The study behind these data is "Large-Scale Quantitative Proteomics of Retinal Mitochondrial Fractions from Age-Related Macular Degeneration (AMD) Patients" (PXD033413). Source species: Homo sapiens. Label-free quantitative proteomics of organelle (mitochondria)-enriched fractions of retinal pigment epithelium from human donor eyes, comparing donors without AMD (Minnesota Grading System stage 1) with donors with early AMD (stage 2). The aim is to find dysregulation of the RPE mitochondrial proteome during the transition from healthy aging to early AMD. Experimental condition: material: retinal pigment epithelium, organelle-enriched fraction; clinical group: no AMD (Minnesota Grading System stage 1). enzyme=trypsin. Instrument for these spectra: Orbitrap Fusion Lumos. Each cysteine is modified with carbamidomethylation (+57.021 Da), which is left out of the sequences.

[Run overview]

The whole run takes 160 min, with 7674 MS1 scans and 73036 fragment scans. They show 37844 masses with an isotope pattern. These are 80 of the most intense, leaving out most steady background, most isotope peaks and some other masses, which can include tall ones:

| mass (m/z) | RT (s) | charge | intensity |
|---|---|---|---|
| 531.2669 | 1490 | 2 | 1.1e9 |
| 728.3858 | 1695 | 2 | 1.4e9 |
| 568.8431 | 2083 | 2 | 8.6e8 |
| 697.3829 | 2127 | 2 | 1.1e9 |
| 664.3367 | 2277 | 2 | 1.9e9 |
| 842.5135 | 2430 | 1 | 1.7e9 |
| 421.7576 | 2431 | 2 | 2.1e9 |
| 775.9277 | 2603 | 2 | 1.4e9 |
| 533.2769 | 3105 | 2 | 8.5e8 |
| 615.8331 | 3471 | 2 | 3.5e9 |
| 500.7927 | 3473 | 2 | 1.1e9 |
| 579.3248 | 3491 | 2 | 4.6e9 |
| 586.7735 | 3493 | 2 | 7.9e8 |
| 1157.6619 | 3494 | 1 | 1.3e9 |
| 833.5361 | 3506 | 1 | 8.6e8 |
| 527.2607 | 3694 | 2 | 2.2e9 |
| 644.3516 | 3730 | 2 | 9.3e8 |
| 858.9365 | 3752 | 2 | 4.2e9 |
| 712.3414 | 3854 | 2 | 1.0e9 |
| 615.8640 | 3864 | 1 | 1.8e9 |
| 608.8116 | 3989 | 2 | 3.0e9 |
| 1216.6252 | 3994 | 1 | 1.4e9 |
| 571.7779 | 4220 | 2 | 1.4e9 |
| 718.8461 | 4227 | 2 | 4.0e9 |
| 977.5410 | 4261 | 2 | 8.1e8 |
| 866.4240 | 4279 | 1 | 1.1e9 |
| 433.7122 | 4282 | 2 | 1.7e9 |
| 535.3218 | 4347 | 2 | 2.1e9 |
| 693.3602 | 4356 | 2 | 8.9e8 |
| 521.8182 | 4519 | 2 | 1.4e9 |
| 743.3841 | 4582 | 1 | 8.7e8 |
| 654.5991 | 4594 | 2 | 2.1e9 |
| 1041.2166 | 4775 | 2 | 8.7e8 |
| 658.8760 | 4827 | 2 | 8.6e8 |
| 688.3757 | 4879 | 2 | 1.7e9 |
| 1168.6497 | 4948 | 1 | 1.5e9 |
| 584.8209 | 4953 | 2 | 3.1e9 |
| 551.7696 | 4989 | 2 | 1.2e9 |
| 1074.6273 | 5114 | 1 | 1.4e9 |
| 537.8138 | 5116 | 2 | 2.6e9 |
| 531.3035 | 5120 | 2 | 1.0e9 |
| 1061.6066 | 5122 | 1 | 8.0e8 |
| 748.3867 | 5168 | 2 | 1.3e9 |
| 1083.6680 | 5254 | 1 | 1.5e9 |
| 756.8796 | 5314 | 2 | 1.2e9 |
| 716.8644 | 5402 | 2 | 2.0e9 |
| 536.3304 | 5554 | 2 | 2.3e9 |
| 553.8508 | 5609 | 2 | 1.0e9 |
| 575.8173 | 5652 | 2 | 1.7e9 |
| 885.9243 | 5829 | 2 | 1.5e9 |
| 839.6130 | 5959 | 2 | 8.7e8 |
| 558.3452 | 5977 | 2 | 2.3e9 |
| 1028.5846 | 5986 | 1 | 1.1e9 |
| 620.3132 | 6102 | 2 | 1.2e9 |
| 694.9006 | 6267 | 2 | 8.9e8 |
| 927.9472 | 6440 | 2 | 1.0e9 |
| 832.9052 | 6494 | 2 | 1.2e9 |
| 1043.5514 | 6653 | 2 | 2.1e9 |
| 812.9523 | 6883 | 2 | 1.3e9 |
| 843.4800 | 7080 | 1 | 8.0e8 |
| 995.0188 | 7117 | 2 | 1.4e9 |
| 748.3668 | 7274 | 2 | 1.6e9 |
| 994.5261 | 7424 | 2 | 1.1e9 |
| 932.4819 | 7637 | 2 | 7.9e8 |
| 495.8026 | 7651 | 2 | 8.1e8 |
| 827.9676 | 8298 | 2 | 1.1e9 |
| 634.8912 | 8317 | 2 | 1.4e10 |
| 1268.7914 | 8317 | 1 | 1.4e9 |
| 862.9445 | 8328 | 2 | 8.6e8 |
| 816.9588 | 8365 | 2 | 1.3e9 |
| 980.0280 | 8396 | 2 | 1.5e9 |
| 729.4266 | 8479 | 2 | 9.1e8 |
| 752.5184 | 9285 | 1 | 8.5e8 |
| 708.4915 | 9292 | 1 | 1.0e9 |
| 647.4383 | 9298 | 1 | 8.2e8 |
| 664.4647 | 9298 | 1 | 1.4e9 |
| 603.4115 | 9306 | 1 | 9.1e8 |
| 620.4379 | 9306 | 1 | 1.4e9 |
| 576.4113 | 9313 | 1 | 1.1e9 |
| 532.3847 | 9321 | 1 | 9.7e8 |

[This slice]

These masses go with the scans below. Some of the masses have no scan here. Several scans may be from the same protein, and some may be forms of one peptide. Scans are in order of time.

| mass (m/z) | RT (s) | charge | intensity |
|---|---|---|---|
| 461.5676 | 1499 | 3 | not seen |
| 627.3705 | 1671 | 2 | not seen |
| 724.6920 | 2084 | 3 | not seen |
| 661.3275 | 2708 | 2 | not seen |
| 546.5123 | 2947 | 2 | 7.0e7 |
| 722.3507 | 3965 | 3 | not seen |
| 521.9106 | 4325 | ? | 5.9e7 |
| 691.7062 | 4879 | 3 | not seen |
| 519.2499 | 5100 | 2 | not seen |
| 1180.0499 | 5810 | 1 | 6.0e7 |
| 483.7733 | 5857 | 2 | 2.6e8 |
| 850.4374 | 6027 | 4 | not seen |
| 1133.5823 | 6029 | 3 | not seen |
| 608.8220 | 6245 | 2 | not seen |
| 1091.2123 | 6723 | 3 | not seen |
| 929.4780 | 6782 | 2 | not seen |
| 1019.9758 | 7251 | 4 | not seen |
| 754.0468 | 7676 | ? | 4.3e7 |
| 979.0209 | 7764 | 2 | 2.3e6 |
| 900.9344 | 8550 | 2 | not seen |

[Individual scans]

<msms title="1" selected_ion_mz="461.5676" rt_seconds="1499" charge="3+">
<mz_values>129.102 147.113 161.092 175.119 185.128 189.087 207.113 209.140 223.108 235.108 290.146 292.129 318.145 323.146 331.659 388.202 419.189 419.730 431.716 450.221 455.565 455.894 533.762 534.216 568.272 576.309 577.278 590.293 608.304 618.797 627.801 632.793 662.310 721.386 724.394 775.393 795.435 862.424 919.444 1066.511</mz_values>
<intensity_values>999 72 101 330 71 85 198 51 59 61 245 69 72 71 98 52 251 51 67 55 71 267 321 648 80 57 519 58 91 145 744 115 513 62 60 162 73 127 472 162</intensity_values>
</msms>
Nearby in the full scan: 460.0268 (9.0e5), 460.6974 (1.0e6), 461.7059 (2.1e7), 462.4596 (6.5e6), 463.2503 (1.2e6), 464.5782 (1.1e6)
Likeliest peptide: KTSFGSLKDEDR (near certain, 99%)
Source protein: NADH dehydrogenase [ubiquinone] flavoprotein 1, mitochondrial (NDUFV1, P49821)
Matched peaks: int(TS-CO) = 161.09, y1 = 175.12, int(TS) = 189.09, int(SF-CO) = 207.11, int(SF) = 235.11, y2 = 290.15, int(SFG) = 292.13, y5-NH3++ = 323.15, y5++ = 331.66, y6++ = 388.20, y3 = 419.19, y7++ = 431.72, parent-H2O+++ = 455.57, parent-NH3+++ = 455.89, y9++ = 533.76, y4 = 534.22, y10-H2O++ = 568.27, y10++ = 577.28, b6-H2O = 590.29, b6 = 608.30, y11-H2O++ = 618.80, y11++ = 627.80, y5 = 662.31, b7 = 721.39, y6 = 775.39, y7 = 862.42, y8 = 919.44, y9 = 1066.51

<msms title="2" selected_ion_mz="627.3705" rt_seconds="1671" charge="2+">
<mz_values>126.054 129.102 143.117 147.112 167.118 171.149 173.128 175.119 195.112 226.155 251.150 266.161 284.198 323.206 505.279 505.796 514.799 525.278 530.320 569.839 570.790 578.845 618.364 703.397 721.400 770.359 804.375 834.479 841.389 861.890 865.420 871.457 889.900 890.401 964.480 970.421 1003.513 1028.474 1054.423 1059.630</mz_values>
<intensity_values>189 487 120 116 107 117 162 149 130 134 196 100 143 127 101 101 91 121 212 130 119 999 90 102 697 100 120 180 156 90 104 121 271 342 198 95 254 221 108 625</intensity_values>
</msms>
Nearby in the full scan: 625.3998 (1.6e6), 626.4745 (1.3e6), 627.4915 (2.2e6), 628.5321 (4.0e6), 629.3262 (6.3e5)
Likeliest peptide: PPPKLPVGPSHK (near certain, 99%)
Source protein: NADH dehydrogenase [ubiquinone] 1 alpha subcomplex subunit 7 (NDUFA7, O95182)
Matched peaks: y1-H2O = 129.10, y1 = 147.11, a2 = 167.12, b2 = 195.11, int(PK) = 226.16, y2-H2O = 266.16, int(PPK) = 323.21, y5 = 525.28, y10++ = 530.32, y11-H2O++ = 569.84, y11++ = 578.85, parent-H2O++ = 618.36, y7-H2O = 703.40, y7 = 721.40, y8 = 834.48, y10 = 1059.63

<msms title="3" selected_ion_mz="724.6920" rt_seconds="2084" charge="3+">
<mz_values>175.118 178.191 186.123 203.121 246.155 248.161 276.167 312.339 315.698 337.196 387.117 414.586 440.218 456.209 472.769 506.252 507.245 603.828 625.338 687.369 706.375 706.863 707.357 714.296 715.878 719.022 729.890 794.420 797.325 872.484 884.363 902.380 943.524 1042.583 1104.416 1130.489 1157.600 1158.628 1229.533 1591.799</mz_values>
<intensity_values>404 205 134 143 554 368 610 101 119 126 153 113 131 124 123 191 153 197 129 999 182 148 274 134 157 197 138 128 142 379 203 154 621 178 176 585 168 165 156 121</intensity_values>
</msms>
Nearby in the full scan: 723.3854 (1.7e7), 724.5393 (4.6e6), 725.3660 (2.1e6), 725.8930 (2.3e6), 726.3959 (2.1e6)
Likeliest peptide: [-18.0106]-ESKEEETSIDVAGKPNEVTK (likely, 65%) or something unlisted (long shot, 35%)
Source protein: Monocarboxylate transporter 1 (SLC16A1, P53985), if the peptide is right
Matched peaks: int(GK) = 186.12, y2 = 248.16, int(PNEV) = 440.22, b4 = 456.21, y6 = 687.37, b6 = 714.30, parent-NH3+++ = 719.02, y14++ = 729.89, y15++ = 794.42, b7-H2O = 797.33, y8 = 872.48, b8-H2O = 884.36, b8 = 902.38, y9 = 943.52, y10 = 1042.58, b10 = 1130.49, y11 = 1157.60

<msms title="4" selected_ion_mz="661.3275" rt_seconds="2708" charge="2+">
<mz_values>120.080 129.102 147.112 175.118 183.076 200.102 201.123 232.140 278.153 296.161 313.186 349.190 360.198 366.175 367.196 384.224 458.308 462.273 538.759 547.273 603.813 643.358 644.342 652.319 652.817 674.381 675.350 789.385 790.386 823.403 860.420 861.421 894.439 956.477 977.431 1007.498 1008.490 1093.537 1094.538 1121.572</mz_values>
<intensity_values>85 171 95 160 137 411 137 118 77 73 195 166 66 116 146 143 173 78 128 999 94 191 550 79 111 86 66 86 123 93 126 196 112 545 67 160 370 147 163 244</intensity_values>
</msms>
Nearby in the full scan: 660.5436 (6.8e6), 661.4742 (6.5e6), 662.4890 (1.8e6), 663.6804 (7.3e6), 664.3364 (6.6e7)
Likeliest peptide: DLHD[-18.0106]ANTDLIGR (likely, 80%) or something unlisted (long shot, 20%)
Source protein: Monocarboxylate transporter 1 (SLC16A1, P53985), if the peptide is right
Matched peaks: y1 = 175.12, a2 = 201.12, y2 = 232.14, b3 = 366.18, y4 = 458.31, y10-NH3++ = 538.76, y10++ = 547.27, y11++ = 603.81, parent-H2O++ = 652.32, parent-NH3++ = 652.82, y6 = 674.38, y9 = 956.48, b9 = 977.43, y10 = 1093.54, y10 M+1 = 1094.54

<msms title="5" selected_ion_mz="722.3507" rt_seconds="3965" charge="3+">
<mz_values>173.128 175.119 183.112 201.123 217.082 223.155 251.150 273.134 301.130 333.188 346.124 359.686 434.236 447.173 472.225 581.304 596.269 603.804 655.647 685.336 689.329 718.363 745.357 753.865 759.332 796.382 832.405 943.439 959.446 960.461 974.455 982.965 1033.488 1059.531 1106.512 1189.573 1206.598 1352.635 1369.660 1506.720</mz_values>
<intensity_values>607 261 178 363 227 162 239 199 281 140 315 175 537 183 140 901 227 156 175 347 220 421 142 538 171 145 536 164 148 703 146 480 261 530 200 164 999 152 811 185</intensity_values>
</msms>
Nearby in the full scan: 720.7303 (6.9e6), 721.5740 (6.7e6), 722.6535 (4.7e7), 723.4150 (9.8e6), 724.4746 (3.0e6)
Likeliest peptide: VTSEELHYFVQNHFTSAR (near certain, 99%)
Source protein: Cytochrome b-c1 complex subunit 2, mitochondrial (UQCRC2, P22695)
Matched peaks: a2 = 173.13, y1 = 175.12, b2-H2O = 183.11, b2 = 201.12, int(SE) = 217.08, int(LH-CO) = 223.16, int(LH) = 251.15, int(HY-CO) = 273.13, int(HY) = 301.13, y3 = 333.19, int(SEE) = 346.12, y6++ = 359.69, y4 = 434.24, int(TSEE) = 447.17, y8-NH3++ = 472.23, y5 = 581.30, y10++ = 603.80, y16+++ = 655.65, y11++ = 685.34, y17+++ = 689.33, y6 = 718.36, y12-NH3++ = 745.36, y12++ = 753.87, b7 = 796.38, y7 = 832.41, y8-NH3 = 943.44, b8 = 959.45, y8 = 960.46, y16-NH3++ = 974.46, y16++ = 982.97, y17++ = 1033.49, y9 = 1059.53, b9 = 1106.51, y10-NH3 = 1189.57, y10 = 1206.60, y11-NH3 = 1352.64, y11 = 1369.66, y12 = 1506.72

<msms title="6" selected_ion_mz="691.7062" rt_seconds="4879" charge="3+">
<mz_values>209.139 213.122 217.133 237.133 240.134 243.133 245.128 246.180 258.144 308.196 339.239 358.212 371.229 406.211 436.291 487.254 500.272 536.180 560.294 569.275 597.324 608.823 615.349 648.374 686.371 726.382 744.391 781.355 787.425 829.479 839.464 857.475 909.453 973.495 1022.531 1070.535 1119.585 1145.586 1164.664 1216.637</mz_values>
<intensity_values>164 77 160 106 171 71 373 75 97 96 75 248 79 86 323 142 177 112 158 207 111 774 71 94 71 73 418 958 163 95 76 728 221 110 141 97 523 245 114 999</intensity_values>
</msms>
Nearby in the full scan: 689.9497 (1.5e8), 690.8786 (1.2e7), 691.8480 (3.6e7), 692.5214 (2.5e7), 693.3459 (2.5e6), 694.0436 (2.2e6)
Likeliest peptide: KEIEPFLPPLKPDYCVK (near certain, 99%)
Source protein: Retinol dehydrogenase 10 (RDH10, Q8IZV5)
Matched peaks: int(PF-CO) = 217.13, b2-H2O = 240.13, int(EI) = 243.13, int(PF) = 245.13, y2 = 246.18, b2 = 258.14, int(LPP) = 308.20, int(PLK) = 339.24, int(PFL) = 358.21, b3 = 371.23, y3 = 406.21, int(PPLK) = 436.29, int(IEPF) = 487.25, b4 = 500.27, int(PDYC) = 536.18, y9++ = 560.29, y4 = 569.28, b5 = 597.32, y10++ = 608.82, int(PPLKPD) = 648.37, b6-H2O = 726.38, b6 = 744.39, y6 = 781.36, y13++ = 787.43, a7 = 829.48, b7-H2O = 839.46, b7 = 857.48, y7 = 909.45, y8 = 1022.53, y9 = 1119.59, b10 = 1164.66, y10 = 1216.64

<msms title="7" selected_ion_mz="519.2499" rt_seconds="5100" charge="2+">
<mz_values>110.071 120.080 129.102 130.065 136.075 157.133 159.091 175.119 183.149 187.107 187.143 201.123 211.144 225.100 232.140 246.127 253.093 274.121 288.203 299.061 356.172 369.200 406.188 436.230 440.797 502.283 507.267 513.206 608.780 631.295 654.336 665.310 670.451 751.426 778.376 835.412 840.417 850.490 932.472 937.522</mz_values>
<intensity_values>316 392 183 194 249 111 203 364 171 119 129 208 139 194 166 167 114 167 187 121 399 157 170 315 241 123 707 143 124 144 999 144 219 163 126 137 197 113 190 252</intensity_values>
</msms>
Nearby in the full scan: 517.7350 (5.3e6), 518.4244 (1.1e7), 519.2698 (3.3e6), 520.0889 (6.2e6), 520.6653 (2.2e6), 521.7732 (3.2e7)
Likeliest peptide: GGT[-18.0106]WFAGFGR (very likely, 85%) or something unlisted (long shot, 15%)
Source protein: NADH dehydrogenase [ubiquinone] flavoprotein 1, mitochondrial (NDUFV1, P49821)
Matched peaks: immonium F = 120.08, immonium W = 159.09, y1 = 175.12, y2 = 232.14, y4 = 436.23, y5 = 507.27, y6 = 654.34, y7 = 840.42

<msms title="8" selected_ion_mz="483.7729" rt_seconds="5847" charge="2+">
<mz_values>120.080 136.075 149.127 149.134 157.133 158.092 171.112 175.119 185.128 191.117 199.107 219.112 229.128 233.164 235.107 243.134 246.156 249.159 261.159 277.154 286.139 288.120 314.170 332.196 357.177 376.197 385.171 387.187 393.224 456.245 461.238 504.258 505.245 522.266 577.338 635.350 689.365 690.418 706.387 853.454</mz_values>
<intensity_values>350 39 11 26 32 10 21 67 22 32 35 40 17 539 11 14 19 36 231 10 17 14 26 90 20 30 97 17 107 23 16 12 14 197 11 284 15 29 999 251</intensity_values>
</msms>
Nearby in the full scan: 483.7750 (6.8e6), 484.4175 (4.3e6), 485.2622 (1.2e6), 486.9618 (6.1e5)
Likeliest peptide: LFALEFAR (near certain, 99%)
Source protein: Retinol dehydrogenase 10 (RDH10, Q8IZV5)
Matched peaks: immonium F = 120.08, int(AL-CO) = 157.13, y1-NH3 = 158.09, y1 = 175.12, int(AL) = 185.13, int(FA-CO) = 191.12, int(FA) = 219.11, y2-NH3 = 229.13, a2 = 233.16, int(LE) = 243.13, y2 = 246.16, b2 = 261.16, int(ALE) = 314.17, b3 = 332.20, y3-NH3 = 376.20, y3 = 393.22, int(FALE) = 461.24, y4-H2O = 504.26, y4 = 522.27, y5 = 635.35, y6-NH3 = 689.37, y6 = 706.39, y7 = 853.45

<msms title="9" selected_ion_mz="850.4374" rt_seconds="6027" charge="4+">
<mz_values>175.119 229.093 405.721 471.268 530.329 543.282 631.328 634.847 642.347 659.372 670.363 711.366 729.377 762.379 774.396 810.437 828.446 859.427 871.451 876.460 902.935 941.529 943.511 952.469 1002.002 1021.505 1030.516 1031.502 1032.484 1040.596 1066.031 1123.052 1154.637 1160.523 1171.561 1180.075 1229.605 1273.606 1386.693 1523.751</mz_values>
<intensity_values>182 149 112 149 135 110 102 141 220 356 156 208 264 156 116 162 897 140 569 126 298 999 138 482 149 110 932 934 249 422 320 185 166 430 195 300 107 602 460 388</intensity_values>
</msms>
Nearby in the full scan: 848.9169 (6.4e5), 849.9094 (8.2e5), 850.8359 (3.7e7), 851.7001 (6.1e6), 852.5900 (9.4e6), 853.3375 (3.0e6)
Likeliest peptide: KEVGEVSVLVNNAGVVSGHHLLECPDELIER (near certain, 99%)
Source protein: Retinol dehydrogenase 10 (RDH10, Q8IZV5)
Matched peaks: y1 = 175.12, int(NN) = 229.09, b8-H2O++ = 405.72, b9++ = 471.27, y4 = 530.33, b5 = 543.28, b12++ = 634.85, b6 = 642.35, y5 = 659.37, b13++ = 670.36, b7-H2O = 711.37, b7 = 729.38, y12++ = 762.38, y6 = 774.40, b8-H2O = 810.44, b8 = 828.45, y14++ = 859.43, y7 = 871.45, y15++ = 902.94, b9 = 941.53, y16++ = 952.47, y17++ = 1002.00, y18-H2O++ = 1021.51, y18++ = 1030.52, b10 = 1040.60, y19++ = 1066.03, y20++ = 1123.05, b11 = 1154.64, y9 = 1160.52, y21-NH3++ = 1171.56, y21++ = 1180.08, y22++ = 1229.61, y10 = 1273.61, y11 = 1386.69, y12 = 1523.75

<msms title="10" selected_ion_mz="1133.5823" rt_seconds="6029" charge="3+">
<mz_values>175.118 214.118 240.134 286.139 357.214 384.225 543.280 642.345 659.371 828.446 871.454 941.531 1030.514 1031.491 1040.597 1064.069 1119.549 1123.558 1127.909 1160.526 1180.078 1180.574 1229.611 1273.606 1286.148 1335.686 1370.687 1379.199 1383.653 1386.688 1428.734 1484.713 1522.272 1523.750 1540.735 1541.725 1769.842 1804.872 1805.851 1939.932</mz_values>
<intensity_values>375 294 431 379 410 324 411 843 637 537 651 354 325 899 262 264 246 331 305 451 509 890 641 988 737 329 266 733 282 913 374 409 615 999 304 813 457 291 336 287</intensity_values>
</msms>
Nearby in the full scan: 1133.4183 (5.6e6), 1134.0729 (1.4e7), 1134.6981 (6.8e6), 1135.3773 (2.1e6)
Same neutral mass as scan 9, at another charge and at about the same time. Shared peaks include that scan's y7, y9, y10, y11, y12, y18++, y21++ and y22++.
Likeliest peptide: KEVGEVSVLVNNAGVVSGHHLLECPDELIER (near certain, 99%)
Source protein: Retinol dehydrogenase 10 (RDH10, Q8IZV5)
Matched peaks: y1 = 175.12, int(VN) = 214.12, b2-H2O = 240.13, int(EVG) = 286.14, b3 = 357.21, b5 = 543.28, b6 = 642.35, y5 = 659.37, b8 = 828.45, y7 = 871.45, b9 = 941.53, y18++ = 1030.51, y8 = 1031.49, b10 = 1040.60, parent-NH3+++ = 1127.91, y9 = 1160.53, y21++ = 1180.08, y21++ M+1 = 1180.57, y22++ = 1229.61, y10 = 1273.61, y23++ = 1286.15, y24++ = 1335.69, b26++ = 1370.69, y25++ = 1379.20, y11 = 1386.69, y26++ = 1428.73, y12 = 1523.75, y15 = 1804.87

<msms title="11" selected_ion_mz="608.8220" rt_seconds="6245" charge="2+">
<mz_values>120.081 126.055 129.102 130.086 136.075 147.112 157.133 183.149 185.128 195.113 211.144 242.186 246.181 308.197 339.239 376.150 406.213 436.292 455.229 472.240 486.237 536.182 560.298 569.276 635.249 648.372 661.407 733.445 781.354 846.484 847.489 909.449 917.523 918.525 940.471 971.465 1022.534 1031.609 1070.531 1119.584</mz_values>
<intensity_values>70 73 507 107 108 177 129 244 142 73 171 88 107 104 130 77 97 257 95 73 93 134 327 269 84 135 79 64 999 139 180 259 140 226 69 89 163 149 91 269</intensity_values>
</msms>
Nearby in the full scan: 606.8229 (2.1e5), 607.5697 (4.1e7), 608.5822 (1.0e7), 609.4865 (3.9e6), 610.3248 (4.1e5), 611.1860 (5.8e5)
Against scan 6, this peptide measures about 856.47 Da lighter. Shared peaks include that scan's y2, y3, y4, y6, y7, y8, y9 and y9++. Moved by the same mass: scan 6's b10 to 308.20 (b3 here).
Likeliest peptide: PPLKPDYCVK (near certain, 99%)
Source protein: Retinol dehydrogenase 10 (RDH10, Q8IZV5)
Matched peaks: y1-H2O = 129.10, y1-NH3 = 130.09, immonium Y = 136.08, y1 = 147.11, int(PL-CO) = 183.15, b2 = 195.11, int(PL) = 211.14, int(LK) = 242.19, y2 = 246.18, b3 = 308.20, int(PLK) = 339.24, int(PDY) = 376.15, y3 = 406.21, b4 = 436.29, y7++ = 455.23, b8++ = 486.24, int(PDYC) = 536.18, y9++ = 560.30, y4 = 569.28, int(PDYCV) = 635.25, b6 = 648.37, y6 = 781.35, y7 = 909.45, b8 = 971.47, y8 = 1022.53, b9 = 1070.53, y9 = 1119.58

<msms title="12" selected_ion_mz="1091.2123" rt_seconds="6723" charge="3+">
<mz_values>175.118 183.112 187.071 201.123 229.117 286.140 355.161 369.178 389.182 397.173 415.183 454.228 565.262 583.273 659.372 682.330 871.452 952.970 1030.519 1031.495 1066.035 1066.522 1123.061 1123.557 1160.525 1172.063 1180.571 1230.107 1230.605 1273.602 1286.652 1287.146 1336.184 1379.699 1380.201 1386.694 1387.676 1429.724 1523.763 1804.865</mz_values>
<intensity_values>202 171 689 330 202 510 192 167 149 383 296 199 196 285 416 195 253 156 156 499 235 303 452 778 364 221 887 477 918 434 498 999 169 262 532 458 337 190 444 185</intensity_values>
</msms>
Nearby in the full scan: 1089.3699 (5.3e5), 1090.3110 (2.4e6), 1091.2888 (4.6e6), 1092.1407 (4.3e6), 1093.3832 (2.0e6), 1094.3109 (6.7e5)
Against scan 9, the neutral mass is about 127.11 Da lighter. Shared peaks include scan 9's y7, y9, y10, y11, y12, y18++, y19++ and y20++.
Likeliest peptide: EVGEVSVLVN[+0.9840]NAGVVSGHHLLECPDELIER (likely, 75%) or EVGEVSVLVNN[+0.9840]AGVVSGHHLLECPDELIER (long shot, 20%)
Positional isomers that this scan does not fully resolve.
Source protein: Retinol dehydrogenase 10 (RDH10, Q8IZV5)
Matched peaks, taking the likeliest candidate: y1 = 175.12, int(GE) = 187.07, a2 = 201.12, b2 = 229.12, b3 = 286.14, b4-H2O = 397.17, b4 = 415.18, b6-H2O = 583.27, y5 = 659.37, y7 = 871.45, y18++ = 1030.52, y8 = 1031.50, y19++ = 1066.04, y20++ = 1123.06, b11-H2O = 1123.56, y9 = 1160.53, y21-NH3++ = 1172.06, y21++ = 1180.57, y22++ = 1230.11, y22++ M+1 = 1230.61, y10 = 1273.60, y23++ = 1286.65, y23++ M+1 = 1287.15, y24++ = 1336.18, y25++ = 1379.70, y25++ M+1 = 1380.20, y11 = 1386.69, y12 = 1523.76, y15 = 1804.87

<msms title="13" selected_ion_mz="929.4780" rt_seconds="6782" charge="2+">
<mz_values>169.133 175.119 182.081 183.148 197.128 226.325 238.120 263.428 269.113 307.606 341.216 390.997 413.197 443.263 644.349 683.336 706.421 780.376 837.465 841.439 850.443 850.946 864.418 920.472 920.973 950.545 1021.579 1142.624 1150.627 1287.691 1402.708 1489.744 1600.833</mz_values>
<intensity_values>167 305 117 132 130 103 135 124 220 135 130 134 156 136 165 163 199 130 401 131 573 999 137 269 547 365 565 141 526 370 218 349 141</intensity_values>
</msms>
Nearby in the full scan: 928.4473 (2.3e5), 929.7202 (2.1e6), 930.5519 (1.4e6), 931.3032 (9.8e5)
Likeliest peptide: GTPLSDHEALMATLFVR (near certain, 99%)
Source protein: Sphingomyelin phosphodiesterase 2 (SMPD2, O60906)
Matched peaks: y1 = 175.12, b3-H2O = 238.12, y11++ = 644.35, y6 = 706.42, y7 = 837.47, y15-H2O++ = 841.44, y15++ = 850.44, y15++ M+1 = 850.95, parent-H2O++ = 920.47, parent-NH3++ = 920.97, y8 = 950.55, y9 = 1021.58, y10 = 1150.63, y11 = 1287.69, y12 = 1402.71, y13 = 1489.74

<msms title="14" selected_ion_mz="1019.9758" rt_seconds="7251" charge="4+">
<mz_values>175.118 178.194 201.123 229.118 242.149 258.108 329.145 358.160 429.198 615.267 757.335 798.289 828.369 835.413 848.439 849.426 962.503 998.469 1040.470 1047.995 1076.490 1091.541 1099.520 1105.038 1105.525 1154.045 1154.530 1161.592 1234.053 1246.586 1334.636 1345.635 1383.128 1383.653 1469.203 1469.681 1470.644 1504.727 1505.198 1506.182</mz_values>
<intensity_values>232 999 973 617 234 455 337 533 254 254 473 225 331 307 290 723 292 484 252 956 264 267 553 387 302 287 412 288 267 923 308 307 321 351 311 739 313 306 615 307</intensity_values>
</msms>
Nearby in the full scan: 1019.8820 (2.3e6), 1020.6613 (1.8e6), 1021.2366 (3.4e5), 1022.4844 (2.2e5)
Likeliest peptide: DLEAADAAALQAGN[+0.9840]GEEEILPHCNLQVFTYTCDVGKR (long shot, 35%) or DLEAADAAALQAGNGEEEILPHCN[+0.9840]LQVFTYTCDVGKR (long shot, 25%) or DLEAADAAALQAGNGEEEILPHCNLQ[+0.9840]VFTYTCDVGKR (long shot, 5%) or something unlisted (long shot, 35%)
Positional isomers that this scan does not fully resolve.
Source protein: Retinol dehydrogenase 10 (RDH10, Q8IZV5), if the peptide is right
Matched peaks, taking the likeliest candidate: y1 = 175.12, a2 = 201.12, b2 = 229.12, int(LQ) = 242.15, int(AAD) = 258.11, int(AADA) = 329.15, b3 = 358.16, b4 = 429.20, b6 = 615.27, b8 = 757.34, b9 = 828.37, y7 = 835.41, y8 = 998.47, y17++ = 1048.00, y9 = 1099.52, y10 = 1246.59

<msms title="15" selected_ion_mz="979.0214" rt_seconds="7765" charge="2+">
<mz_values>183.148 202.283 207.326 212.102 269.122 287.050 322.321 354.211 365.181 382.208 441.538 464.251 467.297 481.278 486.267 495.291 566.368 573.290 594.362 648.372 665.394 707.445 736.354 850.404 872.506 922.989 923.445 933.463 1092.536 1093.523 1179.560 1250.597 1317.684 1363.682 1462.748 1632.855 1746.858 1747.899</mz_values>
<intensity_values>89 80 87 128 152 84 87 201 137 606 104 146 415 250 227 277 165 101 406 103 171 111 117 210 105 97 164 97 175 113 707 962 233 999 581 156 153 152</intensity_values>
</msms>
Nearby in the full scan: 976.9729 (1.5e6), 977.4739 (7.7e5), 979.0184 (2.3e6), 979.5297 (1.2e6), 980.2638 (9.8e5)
Likeliest peptide: LPNGLVIASLENYSPVS[+27.9949]R (likely, 80%) or something unlisted (long shot, 20%)
Source protein: Cytochrome b-c1 complex subunit 2, mitochondrial (UQCRC2, P22695), if the peptide is right
Matched peaks: a2 = 183.15, int(PN) = 212.10, int(PNG) = 269.12, a4 = 354.21, b4-NH3 = 365.18, b4 = 382.21, a5 = 467.30, int(PNGLV) = 481.28, y4 = 486.27, b5 = 495.29, a6 = 566.37, b6 = 594.36, b7 = 707.45, y6 = 736.35, y7 = 850.40, y9 = 1092.54, y10 = 1179.56, y11 = 1250.60, y12 = 1363.68, y13 = 1462.75, y15 = 1632.86

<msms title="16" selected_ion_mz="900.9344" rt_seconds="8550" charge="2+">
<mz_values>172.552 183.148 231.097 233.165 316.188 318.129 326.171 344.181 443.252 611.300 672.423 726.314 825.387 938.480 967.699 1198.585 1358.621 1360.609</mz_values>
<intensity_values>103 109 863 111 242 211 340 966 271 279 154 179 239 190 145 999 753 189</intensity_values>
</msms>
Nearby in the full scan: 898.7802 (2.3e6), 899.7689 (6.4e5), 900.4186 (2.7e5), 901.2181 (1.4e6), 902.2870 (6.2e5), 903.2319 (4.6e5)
Likeliest peptide: [+27.9949]-TTLVCPYLVDTGMFR (toss-up, 50%) or T[+27.9949]TLVCPYLVDTGMFR (long shot, 20%) or TT[+27.9949]LVCPYLVDTGMFR (long shot, 20%)
Positional isomers that this scan does not fully resolve.
Source protein: Retinol dehydrogenase 10 (RDH10, Q8IZV5)
Matched peaks, taking the likeliest candidate: b2 = 231.10, a3 = 316.19, b3-H2O = 326.17, b3 = 344.18, b4 = 443.25, y5 = 611.30, y6 = 726.31, y7 = 825.39, y8 = 938.48, y10 = 1198.59, y11 = 1358.62

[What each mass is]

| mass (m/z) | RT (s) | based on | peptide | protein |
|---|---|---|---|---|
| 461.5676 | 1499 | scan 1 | KTSFGSLKDEDR | NDUFV1 |
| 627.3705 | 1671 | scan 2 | PPPKLPVGPSHK | NDUFA7 |
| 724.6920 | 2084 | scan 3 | [-18.0106]-ESKEEETSIDVAGKPNEVTK (uncertain) | SLC16A1, if the peptide is right |
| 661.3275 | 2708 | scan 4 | DLHD[-18.0106]ANTDLIGR (uncertain) | SLC16A1, if the peptide is right |
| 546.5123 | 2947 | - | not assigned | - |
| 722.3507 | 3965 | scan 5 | VTSEELHYFVQNHFTSAR | UQCRC2 |
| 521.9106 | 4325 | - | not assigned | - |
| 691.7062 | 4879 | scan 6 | KEIEPFLPPLKPDYCVK | RDH10 |
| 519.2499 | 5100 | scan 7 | GGT[-18.0106]WFAGFGR | NDUFV1 |
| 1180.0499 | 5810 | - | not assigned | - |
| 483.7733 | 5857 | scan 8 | LFALEFAR | RDH10 |
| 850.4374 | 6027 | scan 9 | KEVGEVSVLVNNAGVVSGHHLLECPDELIER | RDH10 |
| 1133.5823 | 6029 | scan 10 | KEVGEVSVLVNNAGVVSGHHLLECPDELIER | RDH10 |
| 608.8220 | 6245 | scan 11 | PPLKPDYCVK | RDH10 |
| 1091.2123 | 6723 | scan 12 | EVGEVSVLVN[+0.9840]NAGVVSGHHLLECPDELIER (site uncertain) | RDH10 |
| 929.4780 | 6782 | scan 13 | GTPLSDHEALMATLFVR | SMPD2 |
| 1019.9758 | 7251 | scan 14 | DLEAADAAALQAGN[+0.9840]GEEEILPHCNLQVFTYTCDVGKR (only a guess) | RDH10, if the peptide is right |
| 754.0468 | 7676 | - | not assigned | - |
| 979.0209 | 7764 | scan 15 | LPNGLVIASLENYSPVS[+27.9949]R (uncertain) | UQCRC2, if the peptide is right |
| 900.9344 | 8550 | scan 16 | [+27.9949]-TTLVCPYLVDTGMFR (site uncertain) | RDH10 |

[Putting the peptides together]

- Scans 1 and 7: 2 peptides of NADH dehydrogenase [ubiquinone] flavoprotein 1, mitochondrial (NDUFV1, P49821). These scans cover residues 29-40 and 258-267 of its 464 residues.
- Scans 6, 8, 9, 10, 11, 12 and 16: 6 peptides of Retinol dehydrogenase 10 (RDH10, Q8IZV5). These scans cover residues 51-58, 134-164, 238-252 and 258-274 of its 341 residues. Scan 14 may belong here too.